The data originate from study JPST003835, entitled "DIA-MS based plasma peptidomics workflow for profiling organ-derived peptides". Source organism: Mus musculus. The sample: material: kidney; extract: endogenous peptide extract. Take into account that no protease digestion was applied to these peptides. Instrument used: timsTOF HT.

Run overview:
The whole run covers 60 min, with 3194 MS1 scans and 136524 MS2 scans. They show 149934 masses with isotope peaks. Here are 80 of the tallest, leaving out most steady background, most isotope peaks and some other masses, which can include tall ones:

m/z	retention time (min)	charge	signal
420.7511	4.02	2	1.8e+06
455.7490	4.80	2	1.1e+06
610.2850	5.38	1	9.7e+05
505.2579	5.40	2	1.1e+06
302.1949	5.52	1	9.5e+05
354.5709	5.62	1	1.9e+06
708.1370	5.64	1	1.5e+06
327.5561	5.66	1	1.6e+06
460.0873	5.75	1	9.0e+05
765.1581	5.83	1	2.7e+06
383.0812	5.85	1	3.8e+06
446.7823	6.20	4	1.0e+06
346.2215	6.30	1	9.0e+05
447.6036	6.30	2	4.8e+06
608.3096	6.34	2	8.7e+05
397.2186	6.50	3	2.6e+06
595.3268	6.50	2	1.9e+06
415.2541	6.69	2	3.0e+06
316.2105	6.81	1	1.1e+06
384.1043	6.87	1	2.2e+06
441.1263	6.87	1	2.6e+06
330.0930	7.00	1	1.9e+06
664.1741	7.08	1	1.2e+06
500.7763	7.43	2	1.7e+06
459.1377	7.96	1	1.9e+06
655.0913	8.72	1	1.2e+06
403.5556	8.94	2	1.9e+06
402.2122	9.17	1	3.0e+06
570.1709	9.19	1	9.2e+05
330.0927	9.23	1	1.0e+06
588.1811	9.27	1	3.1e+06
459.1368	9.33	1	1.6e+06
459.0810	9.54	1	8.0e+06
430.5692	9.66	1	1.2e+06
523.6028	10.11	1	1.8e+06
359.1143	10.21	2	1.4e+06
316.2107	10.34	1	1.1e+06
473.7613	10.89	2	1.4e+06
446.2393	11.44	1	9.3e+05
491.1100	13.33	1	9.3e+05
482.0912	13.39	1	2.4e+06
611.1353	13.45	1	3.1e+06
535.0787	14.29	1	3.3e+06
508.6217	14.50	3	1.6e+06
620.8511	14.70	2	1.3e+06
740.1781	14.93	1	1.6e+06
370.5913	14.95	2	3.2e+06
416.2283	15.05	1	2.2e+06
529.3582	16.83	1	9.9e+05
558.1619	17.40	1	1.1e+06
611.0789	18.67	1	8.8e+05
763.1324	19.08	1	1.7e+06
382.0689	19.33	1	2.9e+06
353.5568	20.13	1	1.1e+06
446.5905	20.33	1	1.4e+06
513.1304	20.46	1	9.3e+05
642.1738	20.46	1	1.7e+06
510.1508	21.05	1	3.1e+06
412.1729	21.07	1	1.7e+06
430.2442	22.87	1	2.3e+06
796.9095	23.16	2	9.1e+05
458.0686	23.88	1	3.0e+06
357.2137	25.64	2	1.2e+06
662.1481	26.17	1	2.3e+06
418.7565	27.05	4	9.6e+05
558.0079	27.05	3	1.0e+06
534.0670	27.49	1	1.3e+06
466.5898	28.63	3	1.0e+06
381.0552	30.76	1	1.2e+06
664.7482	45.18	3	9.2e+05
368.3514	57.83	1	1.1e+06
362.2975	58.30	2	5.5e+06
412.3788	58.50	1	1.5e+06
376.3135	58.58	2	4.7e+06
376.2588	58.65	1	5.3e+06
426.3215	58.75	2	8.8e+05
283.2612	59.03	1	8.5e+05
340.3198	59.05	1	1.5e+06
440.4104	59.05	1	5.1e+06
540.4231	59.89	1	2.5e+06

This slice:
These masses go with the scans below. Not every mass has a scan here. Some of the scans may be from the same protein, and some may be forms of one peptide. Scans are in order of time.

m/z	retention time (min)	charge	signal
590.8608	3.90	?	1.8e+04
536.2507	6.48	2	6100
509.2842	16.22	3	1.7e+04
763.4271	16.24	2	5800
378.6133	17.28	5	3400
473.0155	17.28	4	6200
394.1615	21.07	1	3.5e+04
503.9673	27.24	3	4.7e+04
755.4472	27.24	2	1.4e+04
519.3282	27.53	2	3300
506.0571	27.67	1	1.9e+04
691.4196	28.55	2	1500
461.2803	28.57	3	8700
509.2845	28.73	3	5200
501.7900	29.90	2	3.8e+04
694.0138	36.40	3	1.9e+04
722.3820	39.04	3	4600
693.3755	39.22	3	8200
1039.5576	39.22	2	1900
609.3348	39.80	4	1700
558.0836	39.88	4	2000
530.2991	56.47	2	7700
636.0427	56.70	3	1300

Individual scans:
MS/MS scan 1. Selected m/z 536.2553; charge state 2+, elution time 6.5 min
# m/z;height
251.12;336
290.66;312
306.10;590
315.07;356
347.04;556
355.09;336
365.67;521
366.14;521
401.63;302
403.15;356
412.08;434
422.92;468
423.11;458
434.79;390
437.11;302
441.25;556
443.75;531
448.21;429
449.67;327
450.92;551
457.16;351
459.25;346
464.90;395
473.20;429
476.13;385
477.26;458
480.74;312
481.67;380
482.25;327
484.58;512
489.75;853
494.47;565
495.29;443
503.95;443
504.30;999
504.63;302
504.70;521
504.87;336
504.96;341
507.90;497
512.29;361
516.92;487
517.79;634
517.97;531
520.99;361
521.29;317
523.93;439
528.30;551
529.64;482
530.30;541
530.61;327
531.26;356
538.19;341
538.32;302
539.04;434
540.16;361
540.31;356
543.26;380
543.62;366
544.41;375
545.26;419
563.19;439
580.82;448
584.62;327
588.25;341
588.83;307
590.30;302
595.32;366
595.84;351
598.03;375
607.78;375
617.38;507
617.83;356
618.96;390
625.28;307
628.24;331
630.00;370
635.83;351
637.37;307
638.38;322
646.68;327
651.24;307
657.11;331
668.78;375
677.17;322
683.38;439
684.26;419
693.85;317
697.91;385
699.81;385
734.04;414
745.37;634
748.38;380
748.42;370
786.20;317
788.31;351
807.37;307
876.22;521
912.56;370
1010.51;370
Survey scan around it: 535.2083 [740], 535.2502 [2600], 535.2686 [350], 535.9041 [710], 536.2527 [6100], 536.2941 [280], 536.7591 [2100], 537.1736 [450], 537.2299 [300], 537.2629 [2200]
Ion assignments: -
Shortlist: no confident match

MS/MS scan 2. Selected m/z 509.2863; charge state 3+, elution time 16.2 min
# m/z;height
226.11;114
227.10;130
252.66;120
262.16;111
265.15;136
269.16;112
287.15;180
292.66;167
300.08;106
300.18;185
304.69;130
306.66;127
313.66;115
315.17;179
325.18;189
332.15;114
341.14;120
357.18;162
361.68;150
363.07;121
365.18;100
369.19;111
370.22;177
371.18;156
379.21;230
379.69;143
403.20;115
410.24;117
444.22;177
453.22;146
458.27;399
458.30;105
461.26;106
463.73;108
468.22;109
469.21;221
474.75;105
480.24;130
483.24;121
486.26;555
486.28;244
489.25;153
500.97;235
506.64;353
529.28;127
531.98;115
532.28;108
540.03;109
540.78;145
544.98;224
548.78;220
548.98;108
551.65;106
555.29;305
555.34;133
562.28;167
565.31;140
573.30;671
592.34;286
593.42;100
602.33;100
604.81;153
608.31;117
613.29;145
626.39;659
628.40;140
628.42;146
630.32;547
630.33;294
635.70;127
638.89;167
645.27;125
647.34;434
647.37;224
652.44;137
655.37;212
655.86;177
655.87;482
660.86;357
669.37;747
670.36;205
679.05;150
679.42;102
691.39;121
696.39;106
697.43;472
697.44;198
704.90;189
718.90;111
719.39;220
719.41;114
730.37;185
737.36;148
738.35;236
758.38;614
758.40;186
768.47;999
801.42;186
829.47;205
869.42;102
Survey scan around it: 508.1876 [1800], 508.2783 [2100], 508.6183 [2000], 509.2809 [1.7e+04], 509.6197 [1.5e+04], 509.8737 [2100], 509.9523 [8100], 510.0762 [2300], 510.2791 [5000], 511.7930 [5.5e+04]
Ion assignments:
287.15: b5²⁺
306.66: b6-H2O²⁺
371.18: b7-NH3²⁺
379.69: b7²⁺
458.27: a4
486.26: b4
555.29: b5-H2O
573.30: b5
613.29: b6-NH3
626.39: y6
630.32: b6
660.86: b13-NH3²⁺
669.37: b13²⁺
697.43: y7
718.90: b14²⁺
719.41: b14²⁺ iso1
758.38: b7
768.47: y8
Shortlist:
1. RESLSGQAAARPLVA - 99%
Protein: Cytochrome b-c1 complex subunit Rieske, mitochondrial (Uqcrfs1, Q9CR68)

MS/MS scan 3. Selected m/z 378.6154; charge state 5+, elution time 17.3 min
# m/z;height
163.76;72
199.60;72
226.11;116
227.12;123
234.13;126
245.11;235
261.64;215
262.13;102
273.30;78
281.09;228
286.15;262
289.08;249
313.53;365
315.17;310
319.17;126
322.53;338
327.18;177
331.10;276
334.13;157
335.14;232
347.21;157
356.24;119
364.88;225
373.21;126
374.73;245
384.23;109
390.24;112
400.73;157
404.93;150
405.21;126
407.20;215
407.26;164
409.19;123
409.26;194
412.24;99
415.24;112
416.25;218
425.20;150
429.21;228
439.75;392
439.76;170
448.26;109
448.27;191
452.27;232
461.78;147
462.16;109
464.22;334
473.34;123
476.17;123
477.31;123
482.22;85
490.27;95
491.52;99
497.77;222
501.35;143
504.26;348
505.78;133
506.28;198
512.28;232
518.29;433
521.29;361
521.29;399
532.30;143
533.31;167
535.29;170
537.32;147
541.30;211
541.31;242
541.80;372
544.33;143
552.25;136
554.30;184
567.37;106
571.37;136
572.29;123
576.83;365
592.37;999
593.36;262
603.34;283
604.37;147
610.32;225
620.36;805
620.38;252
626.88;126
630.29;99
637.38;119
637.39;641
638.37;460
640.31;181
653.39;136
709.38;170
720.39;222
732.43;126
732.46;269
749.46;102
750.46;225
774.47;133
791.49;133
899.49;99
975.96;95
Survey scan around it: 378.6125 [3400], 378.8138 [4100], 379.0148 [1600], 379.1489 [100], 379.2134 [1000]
Ion assignments:
245.11: y2-NH3
262.13: y2
373.21: y3-NH3
374.73: b6²⁺
384.23: int. RIN
390.24: y3
407.20: int. YKD
407.26: b3
439.75: b7-NH3²⁺
448.27: b7²⁺
490.27: int. VKFD
497.77: y9²⁺
504.26: b4-NH3
505.78: b8²⁺
521.29: b4
532.30: b9-H2O²⁺
535.29: y4-H2O
541.30: b9²⁺
592.37: a5
603.34: b5-NH3
610.32: y5
620.36: b5
709.38: y6
Shortlist:
1. HRINVKFDAVVGYKDK - 99%
Protein: Estradiol 17-beta-dehydrogenase 11 (Hsd17b11, Q9EQ06)

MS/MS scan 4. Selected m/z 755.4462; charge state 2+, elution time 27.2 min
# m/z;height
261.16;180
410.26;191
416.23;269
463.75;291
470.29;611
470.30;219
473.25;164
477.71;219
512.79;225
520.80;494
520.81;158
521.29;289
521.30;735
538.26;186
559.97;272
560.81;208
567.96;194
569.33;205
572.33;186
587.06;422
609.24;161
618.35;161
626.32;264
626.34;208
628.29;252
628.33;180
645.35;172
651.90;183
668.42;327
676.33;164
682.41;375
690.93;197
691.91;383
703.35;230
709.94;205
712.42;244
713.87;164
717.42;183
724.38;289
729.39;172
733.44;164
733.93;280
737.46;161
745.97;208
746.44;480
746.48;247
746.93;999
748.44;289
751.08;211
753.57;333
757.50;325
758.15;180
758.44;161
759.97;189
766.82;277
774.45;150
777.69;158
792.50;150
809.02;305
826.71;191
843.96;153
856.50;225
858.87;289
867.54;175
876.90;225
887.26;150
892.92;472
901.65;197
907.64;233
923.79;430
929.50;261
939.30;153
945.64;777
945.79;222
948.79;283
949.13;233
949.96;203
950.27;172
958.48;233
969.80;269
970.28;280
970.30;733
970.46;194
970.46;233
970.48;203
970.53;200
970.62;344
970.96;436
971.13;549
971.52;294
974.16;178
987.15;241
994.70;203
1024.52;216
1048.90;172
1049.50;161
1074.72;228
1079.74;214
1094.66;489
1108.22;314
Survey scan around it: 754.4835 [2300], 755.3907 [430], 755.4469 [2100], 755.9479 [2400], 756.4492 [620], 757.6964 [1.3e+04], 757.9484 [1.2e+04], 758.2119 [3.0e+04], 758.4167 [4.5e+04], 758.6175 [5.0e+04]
Ion assignments:
416.23: b4
470.30: y4
473.25: b5
520.80: b11²⁺
560.81: b12-NH3²⁺
569.33: b12²⁺
572.33: b6
626.32: b7-NH3
682.41: b14²⁺
746.44: prec-H2O²⁺
746.93: prec-NH3²⁺
867.54: y8
1094.66: y11
Shortlist:
1. ATSRGVAGALRPLLQ - 98%
Protein: Cytochrome b-c1 complex subunit Rieske, mitochondrial (Uqcrfs1, Q9CR68)

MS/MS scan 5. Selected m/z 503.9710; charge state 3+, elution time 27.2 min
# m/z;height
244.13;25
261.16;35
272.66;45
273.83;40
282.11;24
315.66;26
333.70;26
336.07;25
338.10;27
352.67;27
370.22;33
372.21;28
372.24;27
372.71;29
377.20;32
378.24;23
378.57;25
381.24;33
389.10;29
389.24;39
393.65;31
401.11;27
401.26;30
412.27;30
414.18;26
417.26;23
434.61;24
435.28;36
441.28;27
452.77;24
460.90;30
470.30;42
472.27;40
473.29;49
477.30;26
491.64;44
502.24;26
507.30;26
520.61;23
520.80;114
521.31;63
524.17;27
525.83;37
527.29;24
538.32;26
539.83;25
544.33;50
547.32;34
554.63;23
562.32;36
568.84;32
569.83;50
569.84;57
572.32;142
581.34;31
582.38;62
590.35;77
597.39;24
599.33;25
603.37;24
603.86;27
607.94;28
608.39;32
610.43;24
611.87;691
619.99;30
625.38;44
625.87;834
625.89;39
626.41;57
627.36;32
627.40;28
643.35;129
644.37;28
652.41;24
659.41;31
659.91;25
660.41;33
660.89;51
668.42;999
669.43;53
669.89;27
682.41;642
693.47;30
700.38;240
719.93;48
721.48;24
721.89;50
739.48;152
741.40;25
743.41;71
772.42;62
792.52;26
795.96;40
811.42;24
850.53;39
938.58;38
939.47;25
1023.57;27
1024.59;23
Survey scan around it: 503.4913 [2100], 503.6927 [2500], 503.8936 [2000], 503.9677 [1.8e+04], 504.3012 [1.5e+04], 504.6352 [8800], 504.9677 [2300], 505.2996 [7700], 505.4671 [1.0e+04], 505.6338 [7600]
Same neutral mass as scan 4, at another charge and at about the same time. Recurring here: that scan's b6, b11²⁺, b14²⁺ and y4.
Ion assignments:
377.20: b9-H2O²⁺
470.30: y4
520.80: b11²⁺
572.32: b6
625.87: b13²⁺
625.89: y12²⁺
626.41: y5
643.35: b7
660.89: y13-NH3²⁺
682.41: b14²⁺
700.38: b8
719.93: y14²⁺
739.48: y6
938.58: y9
1023.57: b11-NH3
Shortlist:
1. ATSRGVAGALRPLLQ - 90%
Protein: Cytochrome b-c1 complex subunit Rieske, mitochondrial (Uqcrfs1, Q9CR68)

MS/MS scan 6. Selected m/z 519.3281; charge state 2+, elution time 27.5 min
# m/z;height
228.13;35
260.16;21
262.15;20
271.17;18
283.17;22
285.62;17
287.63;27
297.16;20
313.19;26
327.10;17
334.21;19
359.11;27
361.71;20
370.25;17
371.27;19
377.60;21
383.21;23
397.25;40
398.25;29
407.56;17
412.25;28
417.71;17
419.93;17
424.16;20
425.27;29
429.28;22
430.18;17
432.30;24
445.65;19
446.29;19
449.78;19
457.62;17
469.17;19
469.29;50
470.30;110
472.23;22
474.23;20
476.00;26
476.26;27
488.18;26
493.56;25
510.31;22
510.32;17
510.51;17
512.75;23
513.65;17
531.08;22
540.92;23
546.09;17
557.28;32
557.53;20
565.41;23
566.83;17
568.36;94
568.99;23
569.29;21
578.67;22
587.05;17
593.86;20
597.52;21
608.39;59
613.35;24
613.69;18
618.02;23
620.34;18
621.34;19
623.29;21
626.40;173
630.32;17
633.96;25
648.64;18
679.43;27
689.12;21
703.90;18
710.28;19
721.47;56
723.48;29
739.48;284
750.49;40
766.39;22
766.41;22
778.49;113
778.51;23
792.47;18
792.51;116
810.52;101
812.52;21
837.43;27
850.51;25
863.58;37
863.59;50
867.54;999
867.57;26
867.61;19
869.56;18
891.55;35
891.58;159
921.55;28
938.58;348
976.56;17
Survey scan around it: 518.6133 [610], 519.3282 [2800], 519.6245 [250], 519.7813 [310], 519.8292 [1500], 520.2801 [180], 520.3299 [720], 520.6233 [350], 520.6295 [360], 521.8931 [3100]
Against scan 4, this peptide measures about 472.24 Da lighter. The peaks in common include that scan's y4 and y8. Shifted by that mass, divided by the ion's charge: scan 4's b14²⁺ to 446.29 (b9²⁺ here).
Ion assignments:
228.13: b3
313.19: int. AGAL
370.25: y6²⁺
397.25: y7-NH3²⁺
412.25: b5
446.29: b9²⁺
470.30: y4
510.32: prec-H2O²⁺
568.36: b6
626.40: y5
739.48: y6
778.49: b8
810.52: y7
850.51: y8-NH3
867.54: y8
891.58: b9
921.55: y9-NH3
938.58: y9
Shortlist:
1. VAGALRPLLQ - 99%
Protein: Cytochrome b-c1 complex subunit Rieske, mitochondrial (Uqcrfs1, Q9CR68)

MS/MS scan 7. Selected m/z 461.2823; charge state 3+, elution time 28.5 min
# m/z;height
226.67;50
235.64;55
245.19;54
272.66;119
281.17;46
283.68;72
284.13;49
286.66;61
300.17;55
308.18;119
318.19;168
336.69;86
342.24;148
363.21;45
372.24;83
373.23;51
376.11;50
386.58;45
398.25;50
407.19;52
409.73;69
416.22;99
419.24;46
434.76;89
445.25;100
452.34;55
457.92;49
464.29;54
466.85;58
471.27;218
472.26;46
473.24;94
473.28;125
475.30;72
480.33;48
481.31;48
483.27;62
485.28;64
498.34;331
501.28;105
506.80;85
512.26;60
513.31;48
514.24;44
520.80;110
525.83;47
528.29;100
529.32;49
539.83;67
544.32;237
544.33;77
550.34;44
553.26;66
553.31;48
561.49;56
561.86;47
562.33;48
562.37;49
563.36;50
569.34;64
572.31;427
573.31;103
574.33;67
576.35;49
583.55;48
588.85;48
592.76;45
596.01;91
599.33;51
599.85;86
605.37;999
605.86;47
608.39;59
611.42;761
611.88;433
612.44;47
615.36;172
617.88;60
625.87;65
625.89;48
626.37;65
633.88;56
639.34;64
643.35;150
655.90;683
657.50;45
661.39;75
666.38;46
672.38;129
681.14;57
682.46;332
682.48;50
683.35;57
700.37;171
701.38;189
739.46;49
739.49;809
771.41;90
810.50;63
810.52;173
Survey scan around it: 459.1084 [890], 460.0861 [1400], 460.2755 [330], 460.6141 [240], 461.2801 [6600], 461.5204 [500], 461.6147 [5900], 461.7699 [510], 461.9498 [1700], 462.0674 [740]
Relative to scan 4, this peptide measures about 128.05 Da lighter. Recurring here: that scan's b4, b5, b6 and b11²⁺. Moved by the same mass: that scan's y8 to 739.49 (y7 here).
Ion assignments:
245.19: y2
286.66: b6²⁺
342.24: y3
398.25: int. GALR
416.22: b4
445.25: a5
473.24: b5
475.30: y10-NH3²⁺
480.33: y4-H2O
481.31: y4-NH3
498.34: y4
520.80: b11²⁺
544.32: a6
561.86: y11²⁺
562.37: y11²⁺ iso1
572.31: b6
605.37: y12²⁺
611.42: y5
615.36: a7
625.87: b13²⁺
626.37: b13²⁺ iso1
643.35: b7
655.90: y13²⁺
672.38: a8
682.46: y6
683.35: b8-NH3
700.37: b8
739.49: y7
771.41: b9
810.52: y8
Shortlist:
1. ATSRGVAGALRPLL - 99%
Protein: Cytochrome b-c1 complex subunit Rieske, mitochondrial (Uqcrfs1, Q9CR68)

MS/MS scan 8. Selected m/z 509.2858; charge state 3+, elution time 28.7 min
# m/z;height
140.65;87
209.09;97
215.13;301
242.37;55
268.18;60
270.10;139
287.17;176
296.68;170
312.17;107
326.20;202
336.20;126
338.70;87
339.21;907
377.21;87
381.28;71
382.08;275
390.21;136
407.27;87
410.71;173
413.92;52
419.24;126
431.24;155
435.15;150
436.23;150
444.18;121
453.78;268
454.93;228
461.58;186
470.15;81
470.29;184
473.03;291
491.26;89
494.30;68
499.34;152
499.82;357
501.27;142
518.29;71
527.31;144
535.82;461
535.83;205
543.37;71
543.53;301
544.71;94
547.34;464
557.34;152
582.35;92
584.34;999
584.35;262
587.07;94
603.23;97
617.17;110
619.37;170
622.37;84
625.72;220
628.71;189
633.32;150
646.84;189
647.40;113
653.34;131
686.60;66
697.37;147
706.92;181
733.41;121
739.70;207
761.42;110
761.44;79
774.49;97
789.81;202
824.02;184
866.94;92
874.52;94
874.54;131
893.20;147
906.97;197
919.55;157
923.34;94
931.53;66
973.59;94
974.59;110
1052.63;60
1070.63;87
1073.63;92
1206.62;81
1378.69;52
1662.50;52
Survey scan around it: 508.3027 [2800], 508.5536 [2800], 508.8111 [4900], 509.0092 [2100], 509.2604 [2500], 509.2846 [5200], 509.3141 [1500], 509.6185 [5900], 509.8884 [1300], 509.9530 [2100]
Ion assignments:
419.24: y3
527.31: y9-NH3²⁺
535.82: y9²⁺
547.34: y4
584.34: y10²⁺
761.44: y6
874.52: y7
973.59: y8
974.59: y8 iso1
1052.63: y9-H2O
1070.63: y9
Shortlist:
1. AASEPPVLDVKRPF - 99%
Protein: Cytochrome b-c1 complex subunit Rieske, mitochondrial (Uqcrfs1, Q9CR68)

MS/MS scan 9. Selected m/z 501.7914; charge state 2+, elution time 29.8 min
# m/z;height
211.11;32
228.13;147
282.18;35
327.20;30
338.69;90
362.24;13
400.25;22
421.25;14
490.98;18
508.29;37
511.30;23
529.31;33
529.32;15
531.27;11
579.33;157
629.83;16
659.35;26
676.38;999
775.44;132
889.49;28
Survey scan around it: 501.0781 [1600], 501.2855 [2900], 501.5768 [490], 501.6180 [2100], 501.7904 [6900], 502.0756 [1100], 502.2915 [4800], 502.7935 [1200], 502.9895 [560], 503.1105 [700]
Ion assignments:
211.11: b2-NH3
228.13: b2
327.20: b3
338.69: y6²⁺
421.25: y3
508.29: y4
511.30: int. PASVR
579.33: y5
659.35: y6-NH3
676.38: y6
775.44: y7
889.49: y8
Shortlist:
1. LNVPASVRF - 99%
Protein: Cytochrome b-c1 complex subunit Rieske, mitochondrial (Uqcrfs1, Q9CR68)

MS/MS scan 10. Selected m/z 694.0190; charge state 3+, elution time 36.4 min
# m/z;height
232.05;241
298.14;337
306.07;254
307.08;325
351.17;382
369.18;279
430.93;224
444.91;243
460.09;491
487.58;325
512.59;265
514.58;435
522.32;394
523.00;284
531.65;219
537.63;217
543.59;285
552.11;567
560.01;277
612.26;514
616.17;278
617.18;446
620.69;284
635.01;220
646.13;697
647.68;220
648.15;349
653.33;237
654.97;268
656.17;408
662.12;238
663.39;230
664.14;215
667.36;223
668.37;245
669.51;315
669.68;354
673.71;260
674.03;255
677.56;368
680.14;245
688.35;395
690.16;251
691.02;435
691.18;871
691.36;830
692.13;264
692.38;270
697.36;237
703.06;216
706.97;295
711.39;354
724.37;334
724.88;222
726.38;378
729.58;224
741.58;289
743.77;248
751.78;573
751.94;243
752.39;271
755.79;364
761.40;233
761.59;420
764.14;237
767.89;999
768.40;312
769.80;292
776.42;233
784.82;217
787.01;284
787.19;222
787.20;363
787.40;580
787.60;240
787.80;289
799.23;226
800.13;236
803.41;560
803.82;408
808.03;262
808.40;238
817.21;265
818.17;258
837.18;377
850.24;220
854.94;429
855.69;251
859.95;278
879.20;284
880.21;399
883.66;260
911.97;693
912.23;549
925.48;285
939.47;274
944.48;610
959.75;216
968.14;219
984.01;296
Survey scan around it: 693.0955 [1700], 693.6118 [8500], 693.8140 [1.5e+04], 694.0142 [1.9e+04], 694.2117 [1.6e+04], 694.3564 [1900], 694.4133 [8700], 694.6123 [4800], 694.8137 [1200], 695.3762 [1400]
Ion assignments: -
Shortlist: no peptide assigned

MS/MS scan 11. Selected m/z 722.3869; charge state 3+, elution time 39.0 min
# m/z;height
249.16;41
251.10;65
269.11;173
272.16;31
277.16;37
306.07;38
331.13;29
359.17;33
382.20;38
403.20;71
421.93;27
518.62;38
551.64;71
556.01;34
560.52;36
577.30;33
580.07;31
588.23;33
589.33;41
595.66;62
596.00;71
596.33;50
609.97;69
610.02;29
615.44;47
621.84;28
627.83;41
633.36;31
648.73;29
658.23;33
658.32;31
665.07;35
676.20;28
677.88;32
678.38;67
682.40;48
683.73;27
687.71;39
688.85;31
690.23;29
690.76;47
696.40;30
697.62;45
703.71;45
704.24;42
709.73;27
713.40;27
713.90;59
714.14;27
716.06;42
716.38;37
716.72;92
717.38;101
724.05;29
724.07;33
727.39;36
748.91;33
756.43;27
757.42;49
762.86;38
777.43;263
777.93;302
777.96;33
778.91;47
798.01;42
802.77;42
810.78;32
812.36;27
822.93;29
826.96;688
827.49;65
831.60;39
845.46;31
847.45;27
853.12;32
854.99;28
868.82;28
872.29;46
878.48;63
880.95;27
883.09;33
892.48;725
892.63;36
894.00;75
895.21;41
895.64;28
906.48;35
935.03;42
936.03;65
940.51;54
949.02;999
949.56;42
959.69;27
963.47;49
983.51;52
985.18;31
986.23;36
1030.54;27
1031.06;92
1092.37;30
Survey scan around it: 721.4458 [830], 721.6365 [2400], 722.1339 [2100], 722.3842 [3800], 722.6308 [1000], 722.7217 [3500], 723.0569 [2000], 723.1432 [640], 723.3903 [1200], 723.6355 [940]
Ion assignments:
251.10: y2-H2O
269.11: y2
272.16: b3
382.20: y3
403.20: b4
677.88: b12²⁺
713.40: b13²⁺
716.38: prec-H2O³⁺
716.72: prec-H2O³⁺ iso1
777.43: b14²⁺
777.93: b14²⁺ iso1
826.96: b15²⁺
892.48: b16²⁺
906.48: y8-H2O
940.51: b17-NH3²⁺
949.02: b17²⁺
Shortlist:
1. SLAMTKPDRQLIAQVMLYS - 99%
Protein: Cytoplasmic dynein 1 heavy chain 1 (Dync1h1, Q9JHU4)

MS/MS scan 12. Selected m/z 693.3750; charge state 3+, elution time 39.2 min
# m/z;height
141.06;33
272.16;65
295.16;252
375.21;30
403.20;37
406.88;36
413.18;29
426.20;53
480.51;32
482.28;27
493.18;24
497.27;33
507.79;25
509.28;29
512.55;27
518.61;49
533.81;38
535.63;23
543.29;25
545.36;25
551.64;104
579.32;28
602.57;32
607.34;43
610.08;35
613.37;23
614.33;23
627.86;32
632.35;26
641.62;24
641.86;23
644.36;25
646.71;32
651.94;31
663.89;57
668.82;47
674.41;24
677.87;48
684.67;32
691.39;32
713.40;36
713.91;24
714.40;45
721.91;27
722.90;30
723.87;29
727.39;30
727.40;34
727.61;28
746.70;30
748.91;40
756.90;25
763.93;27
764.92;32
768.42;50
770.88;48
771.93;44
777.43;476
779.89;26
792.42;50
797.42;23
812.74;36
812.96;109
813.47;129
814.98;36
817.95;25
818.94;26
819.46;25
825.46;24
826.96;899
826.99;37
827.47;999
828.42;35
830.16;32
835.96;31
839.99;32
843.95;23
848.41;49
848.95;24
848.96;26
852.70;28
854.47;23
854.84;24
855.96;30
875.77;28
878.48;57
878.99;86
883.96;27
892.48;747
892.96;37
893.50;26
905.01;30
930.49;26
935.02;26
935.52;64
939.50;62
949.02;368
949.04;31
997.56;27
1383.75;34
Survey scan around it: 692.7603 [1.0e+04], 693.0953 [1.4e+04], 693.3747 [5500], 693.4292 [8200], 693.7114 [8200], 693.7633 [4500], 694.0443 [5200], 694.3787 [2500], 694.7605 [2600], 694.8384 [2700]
Compared with scan 11, this peptide measures about 87.04 Da lighter. The peaks in common include scan 11's b3, b4, b12²⁺, b13²⁺, b14²⁺, b15²⁺, b16²⁺ and b17²⁺. Moved by the same mass: scan 11's y3 to 295.16 (y2 here).
Ion assignments:
272.16: b3
295.16: y2
375.21: a4
403.20: b4
426.20: y3
614.33: b6-H2O
632.35: b6
677.87: b12²⁺
713.40: b13²⁺
768.42: b14-H2O²⁺
777.43: b14²⁺
817.95: b15-H2O²⁺
826.96: b15²⁺
827.47: b15²⁺ iso1
883.96: b16-NH3²⁺
892.48: b16²⁺
930.49: y16-H2O²⁺
939.50: y16²⁺
949.02: b17²⁺
Shortlist:
1. SLAMTKPDRQLIAQVMLY - 99%
Protein: Cytoplasmic dynein 1 heavy chain 1 (Dync1h1, Q9JHU4)

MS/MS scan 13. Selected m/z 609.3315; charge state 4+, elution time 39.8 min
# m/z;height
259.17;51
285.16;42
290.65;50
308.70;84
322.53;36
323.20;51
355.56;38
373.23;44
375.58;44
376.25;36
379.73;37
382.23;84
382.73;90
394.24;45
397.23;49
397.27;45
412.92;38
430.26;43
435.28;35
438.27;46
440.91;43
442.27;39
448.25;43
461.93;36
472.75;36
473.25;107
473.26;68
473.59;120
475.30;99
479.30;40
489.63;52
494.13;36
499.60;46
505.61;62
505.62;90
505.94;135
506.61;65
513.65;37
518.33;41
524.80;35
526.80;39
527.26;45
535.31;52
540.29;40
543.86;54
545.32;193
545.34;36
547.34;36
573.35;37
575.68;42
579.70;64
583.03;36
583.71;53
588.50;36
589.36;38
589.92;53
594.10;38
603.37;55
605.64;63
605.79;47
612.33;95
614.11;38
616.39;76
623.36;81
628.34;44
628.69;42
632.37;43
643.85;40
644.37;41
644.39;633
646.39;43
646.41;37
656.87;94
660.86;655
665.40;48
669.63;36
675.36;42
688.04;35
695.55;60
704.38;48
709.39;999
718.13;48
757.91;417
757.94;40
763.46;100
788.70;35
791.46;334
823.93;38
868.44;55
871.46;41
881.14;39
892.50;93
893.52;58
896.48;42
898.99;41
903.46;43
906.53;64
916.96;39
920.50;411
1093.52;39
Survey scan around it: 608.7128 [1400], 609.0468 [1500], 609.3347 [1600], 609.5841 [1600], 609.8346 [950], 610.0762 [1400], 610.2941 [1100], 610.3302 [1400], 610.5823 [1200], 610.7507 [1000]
Ion assignments:
285.16: b3
440.91: y12³⁺
473.25: y13³⁺
473.59: y13³⁺ iso1
479.30: int. PPGVK
505.61: y14³⁺
545.32: b5
612.33: y11²⁺
616.39: a6
623.36: y5
644.39: b6
660.86: y12²⁺
675.36: b13-H2O²⁺
709.39: y13²⁺
757.91: y14²⁺
763.46: a7
791.46: b7
868.44: y7
903.46: b8-NH3
920.50: b8
Shortlist:
1. AGRIFVFEPPPGVKANMLRTFS - 90%
Protein: Cytoplasmic dynein 1 heavy chain 1 (Dync1h1, Q9JHU4)

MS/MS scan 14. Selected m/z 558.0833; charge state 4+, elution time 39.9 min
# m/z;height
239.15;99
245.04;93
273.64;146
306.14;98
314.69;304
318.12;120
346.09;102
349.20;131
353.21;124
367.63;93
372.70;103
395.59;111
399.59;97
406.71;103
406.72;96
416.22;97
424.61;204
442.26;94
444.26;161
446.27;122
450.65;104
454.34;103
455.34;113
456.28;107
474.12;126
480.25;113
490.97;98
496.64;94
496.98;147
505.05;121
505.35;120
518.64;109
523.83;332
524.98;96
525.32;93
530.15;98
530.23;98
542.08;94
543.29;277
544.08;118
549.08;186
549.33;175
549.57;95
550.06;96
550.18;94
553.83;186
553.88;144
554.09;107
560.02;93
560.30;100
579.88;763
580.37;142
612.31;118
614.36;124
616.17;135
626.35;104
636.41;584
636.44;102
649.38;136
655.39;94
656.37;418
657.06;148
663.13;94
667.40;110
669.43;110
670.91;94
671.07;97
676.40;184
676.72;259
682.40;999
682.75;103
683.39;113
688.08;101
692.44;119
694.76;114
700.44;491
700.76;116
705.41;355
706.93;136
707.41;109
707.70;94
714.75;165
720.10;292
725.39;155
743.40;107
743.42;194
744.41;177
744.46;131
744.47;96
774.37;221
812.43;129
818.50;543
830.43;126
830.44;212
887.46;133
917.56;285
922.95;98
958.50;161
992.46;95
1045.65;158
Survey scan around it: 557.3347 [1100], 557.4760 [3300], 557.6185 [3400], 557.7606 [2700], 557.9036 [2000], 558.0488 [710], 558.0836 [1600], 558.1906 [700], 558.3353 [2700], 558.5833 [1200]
Ion assignments:
353.21: y6²⁺
406.71: b8-H2O²⁺
424.61: y11³⁺
442.26: int. SQLL
454.34: int. LLKV
525.32: y14³⁺
543.29: b5
553.83: prec-NH3⁴⁺
554.09: prec-NH3⁴⁺ iso1
579.88: y10²⁺
636.41: y11²⁺
656.37: b6
682.40: y18³⁺
700.44: y12²⁺
705.41: y6
720.10: y19³⁺
725.39: b7-H2O
743.40: b7
812.43: b8-H2O
818.50: y7
830.43: b8
917.56: y8
958.50: b9
1045.65: y9
Shortlist:
1. AISRDLSSQLLKVLGTRKLM - 99%
Protein: Cytoplasmic dynein 1 heavy chain 1 (Dync1h1, Q9JHU4)

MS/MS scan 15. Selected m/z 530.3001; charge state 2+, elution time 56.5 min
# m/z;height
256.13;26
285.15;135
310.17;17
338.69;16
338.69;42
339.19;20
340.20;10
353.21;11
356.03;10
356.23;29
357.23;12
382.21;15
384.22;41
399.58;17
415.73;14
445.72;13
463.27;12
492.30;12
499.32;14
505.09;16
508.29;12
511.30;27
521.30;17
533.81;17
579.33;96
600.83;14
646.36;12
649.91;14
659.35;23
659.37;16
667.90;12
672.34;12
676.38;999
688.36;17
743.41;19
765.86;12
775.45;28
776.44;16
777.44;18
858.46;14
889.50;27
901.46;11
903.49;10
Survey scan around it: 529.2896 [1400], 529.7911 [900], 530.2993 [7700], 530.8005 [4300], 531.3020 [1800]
Compared with scan 9, this peptide measures about 57.02 Da heavier. The peaks in common include that scan's y4, y5, y6, y6²⁺, y7 and y8. Shifted by that mass: that scan's b2 to 285.15 (b3 here), b3 to 384.22 (b4 here).
Ion assignments:
285.15: b3
338.69: y6²⁺
382.21: int. NVPA
384.22: b4
463.27: b5-H2O
508.29: y4
511.30: int. PASVR
521.30: prec-H2O²⁺
579.33: y5
659.35: y6-NH3
676.38: y6
775.45: y7
889.50: y8
Shortlist:
1. GLNVPASVRF - 99%
Protein: Cytochrome b-c1 complex subunit Rieske, mitochondrial (Uqcrfs1, Q9CR68)

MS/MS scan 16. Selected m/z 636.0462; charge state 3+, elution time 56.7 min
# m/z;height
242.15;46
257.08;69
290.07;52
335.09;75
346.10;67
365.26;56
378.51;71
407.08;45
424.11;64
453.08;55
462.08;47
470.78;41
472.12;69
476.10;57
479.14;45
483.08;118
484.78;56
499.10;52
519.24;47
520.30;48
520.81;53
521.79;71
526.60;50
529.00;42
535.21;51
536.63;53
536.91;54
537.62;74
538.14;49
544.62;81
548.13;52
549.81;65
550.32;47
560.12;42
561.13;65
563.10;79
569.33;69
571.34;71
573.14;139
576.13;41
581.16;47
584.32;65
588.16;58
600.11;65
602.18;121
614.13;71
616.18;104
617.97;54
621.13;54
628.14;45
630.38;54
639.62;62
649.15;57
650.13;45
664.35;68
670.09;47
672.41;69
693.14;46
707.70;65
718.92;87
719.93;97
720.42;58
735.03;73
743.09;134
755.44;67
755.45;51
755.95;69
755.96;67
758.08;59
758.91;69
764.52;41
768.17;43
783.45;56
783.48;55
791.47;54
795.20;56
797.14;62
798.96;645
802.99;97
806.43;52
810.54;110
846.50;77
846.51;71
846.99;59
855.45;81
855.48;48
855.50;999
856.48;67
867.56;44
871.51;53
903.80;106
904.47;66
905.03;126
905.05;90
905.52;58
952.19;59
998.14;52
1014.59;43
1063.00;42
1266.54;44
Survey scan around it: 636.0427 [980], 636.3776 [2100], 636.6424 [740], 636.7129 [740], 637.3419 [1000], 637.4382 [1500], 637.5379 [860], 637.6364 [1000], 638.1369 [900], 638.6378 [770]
Ion assignments:
242.15: y2-H2O
484.78: b10²⁺
520.30: b11²⁺
569.33: b6
584.32: b13²⁺
630.38: prec-NH3³⁺
718.92: b15²⁺
719.93: y14²⁺
755.45: y15²⁺
755.95: y15²⁺ iso1
755.96: y15²⁺ iso1
798.96: y16²⁺
846.50: y17-H2O²⁺
846.99: y17-NH3²⁺
855.50: y17²⁺
871.51: b18-H2O²⁺
905.03: y18²⁺
Shortlist:
1. PVLSATSRGVAGALRPLLQ - 99%
Protein: Cytochrome b-c1 complex subunit Rieske, mitochondrial (Uqcrfs1, Q9CR68)

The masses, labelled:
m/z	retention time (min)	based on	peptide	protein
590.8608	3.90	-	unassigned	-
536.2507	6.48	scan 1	unassigned	-
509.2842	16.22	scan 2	RESLSGQAAARPLVA	Uqcrfs1
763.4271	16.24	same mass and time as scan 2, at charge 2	RESLSGQAAARPLVA	Uqcrfs1
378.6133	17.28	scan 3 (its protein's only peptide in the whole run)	HRINVKFDAVVGYKDK	Hsd17b11 (rests on one peptide)
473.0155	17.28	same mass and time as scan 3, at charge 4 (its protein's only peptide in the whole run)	HRINVKFDAVVGYKDK	Hsd17b11 (rests on one peptide)
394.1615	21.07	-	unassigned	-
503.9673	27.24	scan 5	ATSRGVAGALRPLLQ	Uqcrfs1
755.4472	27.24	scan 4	ATSRGVAGALRPLLQ	Uqcrfs1
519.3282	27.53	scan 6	VAGALRPLLQ	Uqcrfs1
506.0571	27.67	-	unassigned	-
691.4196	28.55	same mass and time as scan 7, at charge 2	ATSRGVAGALRPLL	Uqcrfs1
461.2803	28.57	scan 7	ATSRGVAGALRPLL	Uqcrfs1
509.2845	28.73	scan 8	AASEPPVLDVKRPF	Uqcrfs1
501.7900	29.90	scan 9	LNVPASVRF	Uqcrfs1
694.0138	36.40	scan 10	unassigned	-
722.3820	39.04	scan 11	SLAMTKPDRQLIAQVMLYS	Dync1h1
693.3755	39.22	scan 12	SLAMTKPDRQLIAQVMLY	Dync1h1
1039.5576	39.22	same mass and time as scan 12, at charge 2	SLAMTKPDRQLIAQVMLY	Dync1h1
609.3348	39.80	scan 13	AGRIFVFEPPPGVKANMLRTFS	Dync1h1
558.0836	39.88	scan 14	AISRDLSSQLLKVLGTRKLM	Dync1h1
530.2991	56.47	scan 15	GLNVPASVRF	Uqcrfs1
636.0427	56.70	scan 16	PVLSATSRGVAGALRPLLQ	Uqcrfs1

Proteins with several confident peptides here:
- Scans 2, 4, 5, 6, 7, 8, 9, 15 and 16: 8 peptides of Cytochrome b-c1 complex subunit Rieske, mitochondrial (Uqcrfs1, Q9CR68). These scans cover residues 13-31, 36-49, 52-66 and 69-78 of its 274 residues.
- Scans 11, 12, 13 and 14: 4 peptides of Cytoplasmic dynein 1 heavy chain 1 (Dync1h1, Q9JHU4). These scans cover residues 381-400, 2036-2054 and 4139-4160 of its 4644 residues.